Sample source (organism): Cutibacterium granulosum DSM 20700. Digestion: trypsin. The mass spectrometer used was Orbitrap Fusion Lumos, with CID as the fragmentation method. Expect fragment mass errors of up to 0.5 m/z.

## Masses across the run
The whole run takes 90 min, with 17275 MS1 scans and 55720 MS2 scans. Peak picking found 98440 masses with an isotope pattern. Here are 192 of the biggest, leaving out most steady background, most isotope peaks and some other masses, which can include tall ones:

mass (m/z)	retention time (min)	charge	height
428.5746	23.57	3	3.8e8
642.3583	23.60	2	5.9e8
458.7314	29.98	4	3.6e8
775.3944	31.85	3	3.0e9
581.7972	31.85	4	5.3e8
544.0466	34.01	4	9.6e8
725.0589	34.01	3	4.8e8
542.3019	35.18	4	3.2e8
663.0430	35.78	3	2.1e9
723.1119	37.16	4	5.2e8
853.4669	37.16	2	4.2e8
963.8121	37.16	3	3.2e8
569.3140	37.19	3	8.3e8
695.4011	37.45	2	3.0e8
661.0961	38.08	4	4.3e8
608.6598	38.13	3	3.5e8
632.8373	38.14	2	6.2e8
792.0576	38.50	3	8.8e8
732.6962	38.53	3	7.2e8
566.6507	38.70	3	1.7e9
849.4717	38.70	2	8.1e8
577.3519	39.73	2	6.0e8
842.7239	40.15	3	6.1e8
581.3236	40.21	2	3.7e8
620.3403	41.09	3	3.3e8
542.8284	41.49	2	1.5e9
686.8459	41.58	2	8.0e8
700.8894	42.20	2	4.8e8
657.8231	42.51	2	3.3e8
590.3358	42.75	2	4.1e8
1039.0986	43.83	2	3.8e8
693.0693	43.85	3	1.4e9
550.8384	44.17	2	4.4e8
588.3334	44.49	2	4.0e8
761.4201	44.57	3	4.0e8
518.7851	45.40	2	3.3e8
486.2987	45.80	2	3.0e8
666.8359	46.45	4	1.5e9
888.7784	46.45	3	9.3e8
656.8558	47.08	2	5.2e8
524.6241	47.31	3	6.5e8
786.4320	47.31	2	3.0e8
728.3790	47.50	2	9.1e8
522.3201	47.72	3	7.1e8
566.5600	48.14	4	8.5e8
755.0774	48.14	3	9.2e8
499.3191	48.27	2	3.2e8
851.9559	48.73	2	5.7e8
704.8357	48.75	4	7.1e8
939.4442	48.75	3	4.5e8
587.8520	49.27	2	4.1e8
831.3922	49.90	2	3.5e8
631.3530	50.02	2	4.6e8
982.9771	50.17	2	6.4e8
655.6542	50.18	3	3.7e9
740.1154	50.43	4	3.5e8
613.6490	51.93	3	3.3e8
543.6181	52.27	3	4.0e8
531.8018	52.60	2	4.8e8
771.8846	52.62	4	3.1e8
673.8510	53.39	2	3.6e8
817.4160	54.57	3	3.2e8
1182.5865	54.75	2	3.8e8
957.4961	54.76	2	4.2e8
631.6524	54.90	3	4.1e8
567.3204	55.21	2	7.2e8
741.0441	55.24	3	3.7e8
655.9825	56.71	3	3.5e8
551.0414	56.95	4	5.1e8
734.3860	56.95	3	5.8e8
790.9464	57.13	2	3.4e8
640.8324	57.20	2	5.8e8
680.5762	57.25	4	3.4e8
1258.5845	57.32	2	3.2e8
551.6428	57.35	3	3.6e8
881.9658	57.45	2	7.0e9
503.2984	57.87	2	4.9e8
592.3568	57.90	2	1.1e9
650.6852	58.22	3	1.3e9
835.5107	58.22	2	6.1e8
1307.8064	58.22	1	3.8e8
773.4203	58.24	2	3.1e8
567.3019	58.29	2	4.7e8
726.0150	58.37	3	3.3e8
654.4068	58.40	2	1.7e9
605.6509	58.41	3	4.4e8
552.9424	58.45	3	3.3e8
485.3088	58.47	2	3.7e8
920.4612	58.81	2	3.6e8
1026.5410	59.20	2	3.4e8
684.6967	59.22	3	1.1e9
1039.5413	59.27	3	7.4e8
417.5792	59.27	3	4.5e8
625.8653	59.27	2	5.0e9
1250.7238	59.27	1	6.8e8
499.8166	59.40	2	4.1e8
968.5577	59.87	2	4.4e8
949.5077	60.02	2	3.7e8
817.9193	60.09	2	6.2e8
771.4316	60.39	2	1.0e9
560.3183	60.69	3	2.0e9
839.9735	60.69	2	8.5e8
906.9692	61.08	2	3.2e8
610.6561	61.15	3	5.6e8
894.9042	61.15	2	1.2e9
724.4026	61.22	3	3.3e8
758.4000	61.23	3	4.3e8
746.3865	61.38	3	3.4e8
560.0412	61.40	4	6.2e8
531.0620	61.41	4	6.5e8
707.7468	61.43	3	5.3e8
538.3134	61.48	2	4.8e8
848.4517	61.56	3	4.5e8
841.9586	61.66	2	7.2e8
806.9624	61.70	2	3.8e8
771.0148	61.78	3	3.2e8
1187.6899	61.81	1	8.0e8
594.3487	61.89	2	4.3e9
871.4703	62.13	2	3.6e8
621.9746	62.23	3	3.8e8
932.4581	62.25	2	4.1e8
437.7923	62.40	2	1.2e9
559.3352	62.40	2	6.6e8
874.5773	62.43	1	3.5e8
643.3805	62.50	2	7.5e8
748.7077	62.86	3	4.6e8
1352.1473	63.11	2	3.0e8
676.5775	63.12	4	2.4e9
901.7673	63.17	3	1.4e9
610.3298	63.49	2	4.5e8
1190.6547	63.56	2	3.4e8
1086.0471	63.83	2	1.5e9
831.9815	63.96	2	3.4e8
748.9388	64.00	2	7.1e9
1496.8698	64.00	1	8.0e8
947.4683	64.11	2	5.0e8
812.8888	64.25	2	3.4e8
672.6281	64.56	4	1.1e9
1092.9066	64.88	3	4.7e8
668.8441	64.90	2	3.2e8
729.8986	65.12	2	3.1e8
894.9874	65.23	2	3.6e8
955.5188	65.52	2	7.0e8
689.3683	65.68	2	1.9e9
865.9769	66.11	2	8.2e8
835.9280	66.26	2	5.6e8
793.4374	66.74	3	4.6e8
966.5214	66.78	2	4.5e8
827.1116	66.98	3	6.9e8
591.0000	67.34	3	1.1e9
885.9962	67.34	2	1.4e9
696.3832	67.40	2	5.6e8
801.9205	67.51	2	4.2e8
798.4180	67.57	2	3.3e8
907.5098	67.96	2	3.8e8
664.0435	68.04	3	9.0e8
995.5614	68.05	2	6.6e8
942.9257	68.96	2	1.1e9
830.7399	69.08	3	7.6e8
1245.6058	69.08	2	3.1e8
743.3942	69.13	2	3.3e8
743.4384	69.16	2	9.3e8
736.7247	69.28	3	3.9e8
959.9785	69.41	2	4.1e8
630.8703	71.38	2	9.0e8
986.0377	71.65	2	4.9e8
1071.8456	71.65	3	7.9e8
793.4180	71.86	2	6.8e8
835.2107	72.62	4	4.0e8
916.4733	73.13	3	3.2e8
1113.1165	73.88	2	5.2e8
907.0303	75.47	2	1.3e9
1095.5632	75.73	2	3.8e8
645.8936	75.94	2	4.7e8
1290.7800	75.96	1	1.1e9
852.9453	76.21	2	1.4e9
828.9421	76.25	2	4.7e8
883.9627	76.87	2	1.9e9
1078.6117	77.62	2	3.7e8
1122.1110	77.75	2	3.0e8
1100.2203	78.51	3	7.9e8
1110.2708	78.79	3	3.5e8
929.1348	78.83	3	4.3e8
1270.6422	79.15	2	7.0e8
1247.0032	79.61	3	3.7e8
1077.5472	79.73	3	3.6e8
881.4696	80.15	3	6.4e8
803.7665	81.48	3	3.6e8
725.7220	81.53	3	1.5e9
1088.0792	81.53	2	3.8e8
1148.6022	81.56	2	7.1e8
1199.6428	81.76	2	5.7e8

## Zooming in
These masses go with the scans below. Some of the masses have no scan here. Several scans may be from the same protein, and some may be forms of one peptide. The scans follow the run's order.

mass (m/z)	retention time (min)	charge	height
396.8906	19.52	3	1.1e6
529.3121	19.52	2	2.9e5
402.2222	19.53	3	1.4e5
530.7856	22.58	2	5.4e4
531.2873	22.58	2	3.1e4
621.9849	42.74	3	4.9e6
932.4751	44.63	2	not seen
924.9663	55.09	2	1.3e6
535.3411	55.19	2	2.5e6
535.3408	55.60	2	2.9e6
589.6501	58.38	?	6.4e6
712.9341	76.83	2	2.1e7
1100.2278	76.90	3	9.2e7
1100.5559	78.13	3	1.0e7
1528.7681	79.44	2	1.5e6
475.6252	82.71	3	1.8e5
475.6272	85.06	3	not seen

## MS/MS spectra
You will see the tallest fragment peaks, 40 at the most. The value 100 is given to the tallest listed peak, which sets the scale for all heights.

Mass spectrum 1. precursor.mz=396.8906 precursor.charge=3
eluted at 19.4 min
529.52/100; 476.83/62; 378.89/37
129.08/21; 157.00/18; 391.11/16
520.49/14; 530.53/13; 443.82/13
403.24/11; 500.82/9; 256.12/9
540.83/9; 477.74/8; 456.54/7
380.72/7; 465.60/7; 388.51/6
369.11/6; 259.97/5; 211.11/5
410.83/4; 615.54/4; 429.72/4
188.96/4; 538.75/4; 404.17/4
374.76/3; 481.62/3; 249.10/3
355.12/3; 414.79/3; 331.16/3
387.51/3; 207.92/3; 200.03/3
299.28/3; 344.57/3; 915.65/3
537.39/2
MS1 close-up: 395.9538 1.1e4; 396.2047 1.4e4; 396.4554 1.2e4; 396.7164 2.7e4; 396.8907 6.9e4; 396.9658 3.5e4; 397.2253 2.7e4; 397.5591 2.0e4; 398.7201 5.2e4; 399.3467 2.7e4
Fragment matches: 429.72 = y7 2+ | 500.82 = y9 2+ | 529.52 = y10 2+ | 188.96 = b2 | 259.97 = b3 | 331.16 = b4 | 129.08 = y1-H2O | 391.11 = precursor-H2O 3+
Call: MGAAVYHALKK (confidence 0.99)
Protein: Enolase (eno, U1F899)

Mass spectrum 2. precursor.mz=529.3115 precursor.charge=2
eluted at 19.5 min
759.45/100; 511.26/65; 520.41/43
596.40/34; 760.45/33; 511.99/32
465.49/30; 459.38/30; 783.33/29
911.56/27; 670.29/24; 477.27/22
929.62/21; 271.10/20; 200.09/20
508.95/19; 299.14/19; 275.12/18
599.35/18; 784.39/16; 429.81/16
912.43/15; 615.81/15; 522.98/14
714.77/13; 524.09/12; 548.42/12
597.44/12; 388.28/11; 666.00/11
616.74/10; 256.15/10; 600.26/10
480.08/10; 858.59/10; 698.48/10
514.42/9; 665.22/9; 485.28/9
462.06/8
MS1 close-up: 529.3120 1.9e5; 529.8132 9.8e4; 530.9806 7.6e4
Fragment matches: 275.12 = y2 | 388.28 = y3 | 459.38 = y4 | 596.40 = y5 | 759.45 = y6 | 858.59 = y7 | 429.81 = y7 2+ | 929.62 = y8 | 465.49 = y8 2+ | 200.09 = b3 | 299.14 = b4 | 462.06 = b5 | 599.35 = b6 | 670.29 = b7 | 783.33 = b8 | 911.56 = b9 | 271.10 = a4 | 520.41 = precursor-H2O 2+ | 597.44 = y5 iso1 | 760.45 = y6 iso1 | 784.39 = b8 iso1 | 912.43 = b9 iso1
Call: GAAVYHALKK (confidence 0.99)
Protein: Enolase (eno, U1F899)

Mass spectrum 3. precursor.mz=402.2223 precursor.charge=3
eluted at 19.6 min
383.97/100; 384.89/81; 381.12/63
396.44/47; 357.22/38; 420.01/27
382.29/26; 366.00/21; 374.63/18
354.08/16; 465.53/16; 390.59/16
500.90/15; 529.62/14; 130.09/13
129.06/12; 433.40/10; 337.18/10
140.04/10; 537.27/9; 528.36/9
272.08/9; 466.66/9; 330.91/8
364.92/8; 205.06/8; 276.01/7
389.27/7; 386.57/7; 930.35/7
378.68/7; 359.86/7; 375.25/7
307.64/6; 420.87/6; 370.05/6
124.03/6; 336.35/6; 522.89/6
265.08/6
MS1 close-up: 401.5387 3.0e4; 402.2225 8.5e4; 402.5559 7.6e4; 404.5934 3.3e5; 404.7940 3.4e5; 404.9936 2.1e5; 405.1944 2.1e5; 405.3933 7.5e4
Relative to scan 1, this peptide measures about 16.00 Da heavier. Recurring here: scan 1's y9 2+. Shifted by that mass: that scan's b2 to 205.06, b3 to 276.01.
Fragment matches: 500.90 = y9 2+ | 205.06 = b2 | 276.01 = b3 | 930.35 = b9 | 129.06 = y1-H2O | 130.09 = y1-NH3 | 364.92 = b7-H2O 2+ | 465.53 = y8 2+ or b9 2+ | 529.62 = y10 2+ or b10 2+ | 396.44 = precursor-H2O 3+
Call: M[Oxidation]GAAVYHALKK (confidence 0.85)
Protein: Enolase (eno, U1F899)

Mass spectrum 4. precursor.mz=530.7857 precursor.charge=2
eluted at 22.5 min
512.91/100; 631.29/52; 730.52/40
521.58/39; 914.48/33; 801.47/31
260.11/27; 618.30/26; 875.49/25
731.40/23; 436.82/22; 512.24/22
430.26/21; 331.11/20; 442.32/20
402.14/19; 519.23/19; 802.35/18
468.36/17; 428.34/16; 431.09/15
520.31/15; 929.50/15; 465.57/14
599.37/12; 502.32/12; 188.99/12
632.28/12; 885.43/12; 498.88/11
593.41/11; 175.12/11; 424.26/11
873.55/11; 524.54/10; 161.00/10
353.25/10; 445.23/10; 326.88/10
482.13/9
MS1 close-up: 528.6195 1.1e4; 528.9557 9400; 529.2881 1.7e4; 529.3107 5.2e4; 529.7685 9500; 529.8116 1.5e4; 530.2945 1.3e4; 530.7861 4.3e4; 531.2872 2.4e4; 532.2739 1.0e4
Against scan 1, the neutral mass is about 128.09 Da lighter. Shared peaks include that scan's b2. Shifted by that mass, divided by the ion's charge: that scan's y9 2+ to 436.82 (y8 2+ here), y10 2+ to 465.57 (y9 2+ here).
Fragment matches: 468.36 = y4 | 631.29 = y5 | 730.52 = y6 | 801.47 = y7 | 436.82 = y8 2+ | 929.50 = y9 | 465.57 = y9 2+ | 188.99 = b2 | 430.26 = b5 | 593.41 = b6 | 914.48 = b9 | 161.00 = a2 | 260.11 = b3 or y2 | 331.11 = b4 or y3 | 521.58 = precursor-H2O 2+ | 632.28 = y5 iso1 | 731.40 = y6 iso1 | 802.35 = y7 iso1
Call: MGAAVYHALK (confidence 0.99)
Protein: Enolase (eno, U1F899)

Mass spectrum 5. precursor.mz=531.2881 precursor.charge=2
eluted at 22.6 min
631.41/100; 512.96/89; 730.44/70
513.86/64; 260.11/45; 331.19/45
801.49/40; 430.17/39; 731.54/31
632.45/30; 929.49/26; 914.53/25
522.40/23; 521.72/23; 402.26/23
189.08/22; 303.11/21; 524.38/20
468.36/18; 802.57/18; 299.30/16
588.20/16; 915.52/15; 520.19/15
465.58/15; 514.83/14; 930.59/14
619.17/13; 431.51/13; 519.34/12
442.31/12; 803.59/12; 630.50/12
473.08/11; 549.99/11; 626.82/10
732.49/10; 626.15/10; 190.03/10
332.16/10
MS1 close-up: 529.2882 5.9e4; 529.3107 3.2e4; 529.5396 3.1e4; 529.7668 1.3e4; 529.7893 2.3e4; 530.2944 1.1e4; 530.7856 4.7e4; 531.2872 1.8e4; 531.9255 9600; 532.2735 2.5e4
Fragment matches: 468.36 = y4 | 631.41 = y5 | 730.44 = y6 | 801.49 = y7 | 929.49 = y9 | 465.58 = y9 2+ | 189.08 = b2 | 260.11 = b3 | 430.17 = b5 | 914.53 = b9 | 303.11 = a4 | 402.26 = a5 | 331.19 = b4 or y3 | 521.72 = precursor-H2O 2+ | 632.45 = y5 iso1 | 731.54 = y6 iso1 | 802.57 = y7 iso1 | 915.52 = b9 iso1 | 930.59 = y9 iso1
Call: MGAAVYHALK via the M+1 peak (confidence 0.99)
Protein: Enolase (eno, U1F899)

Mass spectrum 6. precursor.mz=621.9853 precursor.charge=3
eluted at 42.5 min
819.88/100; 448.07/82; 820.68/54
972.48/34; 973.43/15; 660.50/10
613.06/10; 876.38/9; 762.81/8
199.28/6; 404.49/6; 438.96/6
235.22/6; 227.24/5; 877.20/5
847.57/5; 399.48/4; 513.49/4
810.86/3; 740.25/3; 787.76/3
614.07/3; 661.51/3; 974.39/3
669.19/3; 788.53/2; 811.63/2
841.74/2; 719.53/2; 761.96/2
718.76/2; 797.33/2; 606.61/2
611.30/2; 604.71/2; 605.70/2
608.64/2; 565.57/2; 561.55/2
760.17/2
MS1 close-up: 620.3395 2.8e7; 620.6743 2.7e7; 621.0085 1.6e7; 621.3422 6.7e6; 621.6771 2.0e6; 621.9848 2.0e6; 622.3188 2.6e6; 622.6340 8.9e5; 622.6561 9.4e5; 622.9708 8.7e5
Fragment matches: 719.53 = y7 | 761.96 = y14 2+ | 819.88 = y15 2+ | 876.38 = y16 2+ | 227.24 = b2 | 199.28 = a2
Call: IIDSVM[Oxidation]IELDGTDNKGK (confidence 0.99)
Protein: Enolase (eno, U1F899)

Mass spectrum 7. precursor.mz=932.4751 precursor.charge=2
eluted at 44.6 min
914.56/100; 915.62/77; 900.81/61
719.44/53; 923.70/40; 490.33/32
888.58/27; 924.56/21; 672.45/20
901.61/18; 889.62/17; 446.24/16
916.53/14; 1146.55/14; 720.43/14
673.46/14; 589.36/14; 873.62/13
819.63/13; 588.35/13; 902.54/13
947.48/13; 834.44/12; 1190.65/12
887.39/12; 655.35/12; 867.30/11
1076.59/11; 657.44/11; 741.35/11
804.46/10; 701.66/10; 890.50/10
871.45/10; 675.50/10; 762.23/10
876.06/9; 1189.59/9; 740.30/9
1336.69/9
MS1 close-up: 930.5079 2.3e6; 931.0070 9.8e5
Same neutral mass as scan 6, at another charge, but 2 min later. Shared peaks include scan 6's y7, y14 2+, y15 2+ and y16 2+.
Fragment matches: 446.24 = y4 | 719.44 = y7 | 834.44 = y8 | 947.48 = y9 | 1076.59 = y10 | 1189.59 = y11 | 1336.69 = y12 | 762.23 = y14 2+ | 819.63 = y15 2+ | 876.06 = y16 2+ | 675.50 = b6 | 657.44 = b6-H2O | 923.70 = precursor-H2O 2+ | 720.43 = y7 iso1
Call: IIDSVM[Oxidation]IELDGTDNKGK (confidence 0.99)
Protein: Enolase (eno, U1F899)

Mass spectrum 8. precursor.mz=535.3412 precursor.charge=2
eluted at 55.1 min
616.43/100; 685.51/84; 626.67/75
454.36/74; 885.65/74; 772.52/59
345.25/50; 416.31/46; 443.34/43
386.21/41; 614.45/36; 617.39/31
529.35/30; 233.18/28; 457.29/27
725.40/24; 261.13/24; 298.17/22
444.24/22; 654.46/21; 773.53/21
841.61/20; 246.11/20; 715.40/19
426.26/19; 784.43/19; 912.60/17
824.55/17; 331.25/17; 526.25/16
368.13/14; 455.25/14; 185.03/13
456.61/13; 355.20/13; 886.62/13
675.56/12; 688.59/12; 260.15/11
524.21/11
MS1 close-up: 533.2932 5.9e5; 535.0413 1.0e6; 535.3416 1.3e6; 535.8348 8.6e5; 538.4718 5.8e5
Fragment matches: 246.11 = y2 | 345.25 = y3 | 416.31 = y4 | 529.35 = y5 | 616.43 = y6 | 715.40 = y7 | 772.52 = y8 | 885.65 = y9 | 443.34 = y9 2+ | 185.03 = b2 | 298.17 = b3 | 355.20 = b4 | 454.36 = b5 | 654.46 = b7 | 725.40 = b8 | 824.55 = b9 | 526.25 = precursor-H2O 2+ | 455.25 = b5 iso1 | 617.39 = y6 iso1 | 773.53 = y8 iso1 | 886.62 = y9 iso1
Call: AILGVSLAVAR (confidence 0.99)
Protein: Enolase (eno, U1F899)

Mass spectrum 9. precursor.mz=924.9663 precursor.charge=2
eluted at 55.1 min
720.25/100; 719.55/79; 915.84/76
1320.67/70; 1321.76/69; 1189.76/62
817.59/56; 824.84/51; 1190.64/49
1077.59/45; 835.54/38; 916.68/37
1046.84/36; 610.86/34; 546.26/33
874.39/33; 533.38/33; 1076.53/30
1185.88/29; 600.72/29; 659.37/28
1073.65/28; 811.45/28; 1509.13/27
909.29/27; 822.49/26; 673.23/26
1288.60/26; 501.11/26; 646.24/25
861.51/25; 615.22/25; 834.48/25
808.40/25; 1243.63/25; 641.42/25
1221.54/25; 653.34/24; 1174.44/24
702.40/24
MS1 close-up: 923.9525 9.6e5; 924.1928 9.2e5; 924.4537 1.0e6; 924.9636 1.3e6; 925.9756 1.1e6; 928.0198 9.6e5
Fragment matches: 720.25 = y7 | 835.54 = y8 | 1077.59 = y10 | 1190.64 = y11 | 659.37 = b6 | 646.24 = y6-NH3 | 641.42 = b6-H2O | 915.84 = precursor-H2O 2+
Call: IIDSVMIELDGTDN[Deamidated]KGK (confidence 0.40)
Protein: Enolase (eno, U1F899), if the peptide is right

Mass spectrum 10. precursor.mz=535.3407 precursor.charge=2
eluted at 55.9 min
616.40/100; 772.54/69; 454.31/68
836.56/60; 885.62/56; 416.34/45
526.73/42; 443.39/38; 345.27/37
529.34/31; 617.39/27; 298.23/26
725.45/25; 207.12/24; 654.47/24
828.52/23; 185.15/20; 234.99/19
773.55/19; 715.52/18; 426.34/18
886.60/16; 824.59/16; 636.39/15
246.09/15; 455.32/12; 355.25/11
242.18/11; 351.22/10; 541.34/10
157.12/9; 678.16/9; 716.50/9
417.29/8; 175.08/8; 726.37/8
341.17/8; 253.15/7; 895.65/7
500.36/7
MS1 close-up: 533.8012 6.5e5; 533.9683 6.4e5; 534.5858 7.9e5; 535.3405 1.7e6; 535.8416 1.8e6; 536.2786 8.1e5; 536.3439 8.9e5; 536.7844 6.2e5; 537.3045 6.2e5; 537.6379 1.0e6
The same precursor as scan 8. Shared peaks include that scan's y3, y4, y5, y6, y7, y8, y9 and y9 2+.
Fragment matches: 175.08 = y1 | 246.09 = y2 | 345.27 = y3 | 416.34 = y4 | 529.34 = y5 | 616.40 = y6 | 715.52 = y7 | 772.54 = y8 | 885.62 = y9 | 443.39 = y9 2+ | 185.15 = b2 | 298.23 = b3 | 355.25 = b4 | 454.31 = b5 | 541.34 = b6 | 654.47 = b7 | 725.45 = b8 | 824.59 = b9 | 895.65 = b10 | 636.39 = b7-H2O | 426.34 = a5 | 157.12 = y1-H2O or a2 | 526.73 = precursor-H2O 2+ | 417.29 = y4 iso1 | 455.32 = b5 iso1 | 617.39 = y6 iso1 | 716.50 = y7 iso1 | 726.37 = b8 iso1 | 773.55 = y8 iso1 | 886.60 = y9 iso1
Call: AILGVSLAVAR (confidence 0.99)
Protein: Enolase (eno, U1F899)

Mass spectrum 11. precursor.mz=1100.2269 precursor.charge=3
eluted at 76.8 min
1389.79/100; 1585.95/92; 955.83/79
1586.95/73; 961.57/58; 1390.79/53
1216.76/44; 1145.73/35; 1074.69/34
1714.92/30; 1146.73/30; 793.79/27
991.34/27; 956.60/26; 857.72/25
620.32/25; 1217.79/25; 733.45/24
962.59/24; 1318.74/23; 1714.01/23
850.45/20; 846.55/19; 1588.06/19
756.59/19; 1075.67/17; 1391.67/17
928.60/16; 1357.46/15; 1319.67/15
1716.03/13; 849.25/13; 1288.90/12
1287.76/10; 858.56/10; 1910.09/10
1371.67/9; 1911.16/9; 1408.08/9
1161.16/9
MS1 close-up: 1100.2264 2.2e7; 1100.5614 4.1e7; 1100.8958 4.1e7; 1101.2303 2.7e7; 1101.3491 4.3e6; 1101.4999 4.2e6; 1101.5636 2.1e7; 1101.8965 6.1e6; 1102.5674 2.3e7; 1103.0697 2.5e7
Fragment matches: 620.32 = y5 | 733.45 = y6 | 846.55 = y7 | 961.57 = y8 | 1074.69 = y9 | 1145.73 = y10 | 1216.76 = y11 | 1287.76 = y12 | 1585.95 = y15 | 793.79 = y15 2+ | 850.45 = y16 2+ | 1910.09 = y18 | 955.83 = y18 2+ | 991.34 = y19 2+ | 1357.46 = y27 2+ | 1408.08 = y28 2+ | 756.59 = b8 | 928.60 = b10 | 1318.74 = b14 | 1389.79 = b15 | 1714.01 = b18 | 857.72 = b18 2+ | 1371.67 = b15-H2O | 962.59 = y8 iso1 | 1075.67 = y9 iso1 | 1146.73 = y10 iso1 | 1217.79 = y11 iso1 | 1319.67 = b14 iso1 | 1390.79 = b15 iso1 | 1586.95 = y15 iso1 | 1911.16 = y18 iso1
Call: DKGLATGLGDEGGFAPNLPSNAAALDLIC[Carbamidomethyl]EAIK (confidence 0.99)
Protein: Enolase (eno, U1F899)

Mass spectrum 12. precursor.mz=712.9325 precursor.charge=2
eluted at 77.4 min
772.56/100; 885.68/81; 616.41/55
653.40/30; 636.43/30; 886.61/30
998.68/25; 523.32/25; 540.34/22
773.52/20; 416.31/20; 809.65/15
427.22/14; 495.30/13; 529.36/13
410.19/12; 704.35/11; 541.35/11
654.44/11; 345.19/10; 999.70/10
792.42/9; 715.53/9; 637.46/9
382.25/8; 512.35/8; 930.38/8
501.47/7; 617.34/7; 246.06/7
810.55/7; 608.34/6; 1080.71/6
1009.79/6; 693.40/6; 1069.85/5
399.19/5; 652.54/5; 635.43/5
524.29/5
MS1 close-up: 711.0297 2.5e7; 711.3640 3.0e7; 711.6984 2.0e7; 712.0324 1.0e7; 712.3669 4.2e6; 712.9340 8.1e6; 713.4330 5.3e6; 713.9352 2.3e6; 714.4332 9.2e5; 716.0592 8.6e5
Against scan 8, this peptide measures about 355.18 Da heavier. Shared peaks include scan 8's y2, y3, y4, y5, y6, y7, y8 and y9. Shifted by that mass: that scan's b2 to 540.34 (b6 here), b3 to 653.40 (b7 here), b5 to 809.65 (b9 here), b7 to 1009.79 (b11 here), b8 to 1080.71 (b12 here).
Fragment matches: 246.06 = y2 | 345.19 = y3 | 416.31 = y4 | 529.36 = y5 | 616.41 = y6 | 715.53 = y7 | 772.56 = y8 | 885.68 = y9 | 998.68 = y10 | 1069.85 = y11 | 427.22 = b5 | 540.34 = b6 | 653.40 = b7 | 809.65 = b9 | 1009.79 = b11 | 1080.71 = b12 | 410.19 = b5-NH3 | 523.32 = b6-NH3 | 635.43 = b7-H2O | 636.43 = b7-NH3 | 693.40 = b8-NH3 | 792.42 = b9-NH3 | 512.35 = a6 or y5-NH3 | 524.29 = b6-NH3 iso1 | 541.35 = b6 iso1 | 617.34 = y6 iso1 | 637.46 = b7-NH3 iso1 | 654.44 = b7 iso1 | 773.52 = y8 iso1 | 810.55 = b9 iso1 | 886.61 = y9 iso1 | 999.70 = y10 iso1
Call: LGANAILGVSLAVAR (confidence 0.99)
Protein: Enolase (eno, U1F899)

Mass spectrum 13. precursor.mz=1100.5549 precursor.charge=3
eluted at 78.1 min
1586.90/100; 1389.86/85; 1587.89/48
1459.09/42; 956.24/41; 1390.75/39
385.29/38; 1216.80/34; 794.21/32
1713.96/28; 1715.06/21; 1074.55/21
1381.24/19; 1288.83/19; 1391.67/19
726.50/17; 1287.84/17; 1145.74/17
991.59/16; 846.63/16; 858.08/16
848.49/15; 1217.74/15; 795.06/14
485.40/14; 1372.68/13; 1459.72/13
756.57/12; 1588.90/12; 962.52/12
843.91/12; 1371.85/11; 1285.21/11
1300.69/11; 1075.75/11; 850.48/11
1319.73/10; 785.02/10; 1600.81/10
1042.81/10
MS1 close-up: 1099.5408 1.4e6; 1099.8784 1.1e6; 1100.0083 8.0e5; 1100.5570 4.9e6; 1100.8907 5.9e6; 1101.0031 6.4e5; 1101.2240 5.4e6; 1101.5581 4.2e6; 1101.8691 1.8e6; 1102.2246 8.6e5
Relative to scan 11, the neutral mass is about 0.98 Da heavier. Shared peaks include scan 11's y7, y10, y11, y12, y15 2+, y16 2+, y18 2+ and y19 2+.
Fragment matches: 846.63 = y7 | 1145.74 = y10 | 1216.80 = y11 | 1287.84 = y12 | 1586.90 = y15 | 794.21 = y15 2+ | 850.48 = y16 2+ | 956.24 = y18 2+ | 991.59 = y19 2+ | 485.40 = b5 | 756.57 = b8 | 1389.86 = b15 | 1600.81 = b17 | 1713.96 = b18 | 1042.81 = b22 2+ | 1300.69 = b14-H2O | 1371.85 = b15-H2O | 1372.68 = b15-NH3 | 848.49 = b18-H2O 2+ | 1217.74 = y11 iso1 | 1390.75 = b15 iso1 | 1587.89 = y15 iso1 | 1715.06 = b18 iso1
Call: DKGLATGLGDEGGFAPNLPSN[Deamidated]AAALDLIC[Carbamidomethyl]EAIK (confidence 0.85)
Protein: Enolase (eno, U1F899)

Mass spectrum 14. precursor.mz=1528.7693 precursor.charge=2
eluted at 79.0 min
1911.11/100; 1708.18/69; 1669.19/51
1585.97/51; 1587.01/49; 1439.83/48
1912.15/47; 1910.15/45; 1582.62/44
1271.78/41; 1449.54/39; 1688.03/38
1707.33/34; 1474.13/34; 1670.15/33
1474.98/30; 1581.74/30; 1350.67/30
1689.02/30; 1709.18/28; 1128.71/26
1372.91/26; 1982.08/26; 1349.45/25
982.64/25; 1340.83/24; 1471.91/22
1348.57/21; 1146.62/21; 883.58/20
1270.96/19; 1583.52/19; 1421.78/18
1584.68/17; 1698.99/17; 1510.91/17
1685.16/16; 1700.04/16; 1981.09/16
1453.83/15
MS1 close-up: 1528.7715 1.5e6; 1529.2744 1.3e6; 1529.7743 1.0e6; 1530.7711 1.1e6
Fragment matches: 1585.97 = y15 | 1698.99 = y16 | 1911.11 = y18 | 1982.08 = y19 | 1146.62 = b13 | 982.64 = y19-H2O 2+ | 1340.83 = b15-H2O | 1453.83 = b16-H2O | 1128.71 = b13-H2O or y10-NH3 | 1471.91 = b16 or y14-NH3 | 1587.01 = y15 iso1 | 1700.04 = y16 iso1 | 1912.15 = y18 iso1
Call: GLATGLGDEGGFAPN[Deamidated]LPSNAAALDLIC[Carbamidomethyl]EAIK (confidence 0.50)
Protein: Enolase (eno, U1F899), if the peptide is right

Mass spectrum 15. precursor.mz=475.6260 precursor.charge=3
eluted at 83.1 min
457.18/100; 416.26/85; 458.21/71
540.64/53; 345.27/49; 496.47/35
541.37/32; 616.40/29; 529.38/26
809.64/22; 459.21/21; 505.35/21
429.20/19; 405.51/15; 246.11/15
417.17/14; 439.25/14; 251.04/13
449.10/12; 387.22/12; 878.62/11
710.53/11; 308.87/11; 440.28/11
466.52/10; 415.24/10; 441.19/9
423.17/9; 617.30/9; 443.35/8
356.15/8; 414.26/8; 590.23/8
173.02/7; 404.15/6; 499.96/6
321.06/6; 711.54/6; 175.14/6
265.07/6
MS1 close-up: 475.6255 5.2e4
The same neutral mass as scan 12, at another charge, but 6 min later. Shared peaks include that scan's b9, y2, y3, y4, y5 and y6.
Fragment matches: 175.14 = y1 | 246.11 = y2 | 345.27 = y3 | 173.02 = y3 2+ | 416.26 = y4 | 529.38 = y5 | 265.07 = y5 2+ | 616.40 = y6 | 308.87 = y6 2+ | 387.22 = y8 2+ | 443.35 = y9 2+ | 499.96 = y10 2+ | 356.15 = b4 | 710.53 = b8 | 809.64 = b9 | 405.51 = b9 2+ | 449.10 = b10 2+ | 505.35 = b11 2+ | 590.23 = b13 2+ | 878.62 = b10-H2O | 496.47 = b11-H2O 2+ | 540.64 = b12 2+ or b6 | 417.17 = y4 iso1 | 617.30 = y6 iso1 | 711.54 = b8 iso1
Call: LGANAILGVSLAVAR (confidence 0.99)
Protein: Enolase (eno, U1F899)

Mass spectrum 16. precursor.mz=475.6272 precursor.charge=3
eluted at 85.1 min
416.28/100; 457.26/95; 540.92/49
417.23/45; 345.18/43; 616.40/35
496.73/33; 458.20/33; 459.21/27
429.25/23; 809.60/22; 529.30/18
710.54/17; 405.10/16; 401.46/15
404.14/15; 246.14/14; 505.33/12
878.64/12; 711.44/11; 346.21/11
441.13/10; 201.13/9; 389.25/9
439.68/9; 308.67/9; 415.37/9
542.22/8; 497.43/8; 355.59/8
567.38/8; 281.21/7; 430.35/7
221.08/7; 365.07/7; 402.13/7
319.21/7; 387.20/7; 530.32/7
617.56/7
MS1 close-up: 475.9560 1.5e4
The same precursor as scan 15, but 2 min later. Recurring here: scan 15's b11 2+, y2, y3, y4, y5, y6, y6 2+ and y8 2+.
Fragment matches: 246.14 = y2 | 345.18 = y3 | 416.28 = y4 | 529.30 = y5 | 616.40 = y6 | 308.67 = y6 2+ | 387.20 = y8 2+ | 710.54 = b8 | 355.59 = b8 2+ | 809.60 = b9 | 405.10 = b9 2+ | 505.33 = b11 2+ | 540.92 = b12 2+ | 530.32 = y5 iso1 | 617.56 = y6 iso1
Call: LGANAILGVSLAVAR (confidence 0.99)
Protein: Enolase (eno, U1F899)

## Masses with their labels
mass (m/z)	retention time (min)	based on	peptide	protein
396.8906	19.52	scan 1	MGAAVYHALKK	eno
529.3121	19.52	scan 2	GAAVYHALKK	eno
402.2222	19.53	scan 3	M[Oxidation]GAAVYHALKK	eno
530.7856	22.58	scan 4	MGAAVYHALK	eno
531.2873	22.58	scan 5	MGAAVYHALK via the M+1 peak	eno
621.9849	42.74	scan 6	IIDSVM[Oxidation]IELDGTDNKGK	eno
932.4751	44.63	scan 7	IIDSVM[Oxidation]IELDGTDNKGK	eno
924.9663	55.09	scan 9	IIDSVMIELDGTDN[Deamidated]KGK (only a guess)	eno, if the peptide is right
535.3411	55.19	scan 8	AILGVSLAVAR	eno
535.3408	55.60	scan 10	AILGVSLAVAR	eno
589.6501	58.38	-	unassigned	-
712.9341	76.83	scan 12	LGANAILGVSLAVAR	eno
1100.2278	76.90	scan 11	DKGLATGLGDEGGFAPNLPSNAAALDLIC[Carbamidomethyl]EAIK	eno
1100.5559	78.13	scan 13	DKGLATGLGDEGGFAPNLPSN[Deamidated]AAALDLIC[Carbamidomethyl]EAIK	eno
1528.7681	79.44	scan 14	GLATGLGDEGGFAPN[Deamidated]LPSNAAALDLIC[Carbamidomethyl]EAIK (uncertain)	eno, if the peptide is right
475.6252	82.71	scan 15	LGANAILGVSLAVAR	eno
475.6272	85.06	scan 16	LGANAILGVSLAVAR	eno

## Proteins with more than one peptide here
- Scans 1, 2, 3, 4, 5, 6, 7, 8, 10, 11, 12, 13, 15 and 16: 7 peptides of Enolase (eno, U1F899). These scans cover residues 89-120, 181-191 and 195-227 of its 426 residues. Scans 9 and 14 may belong here too.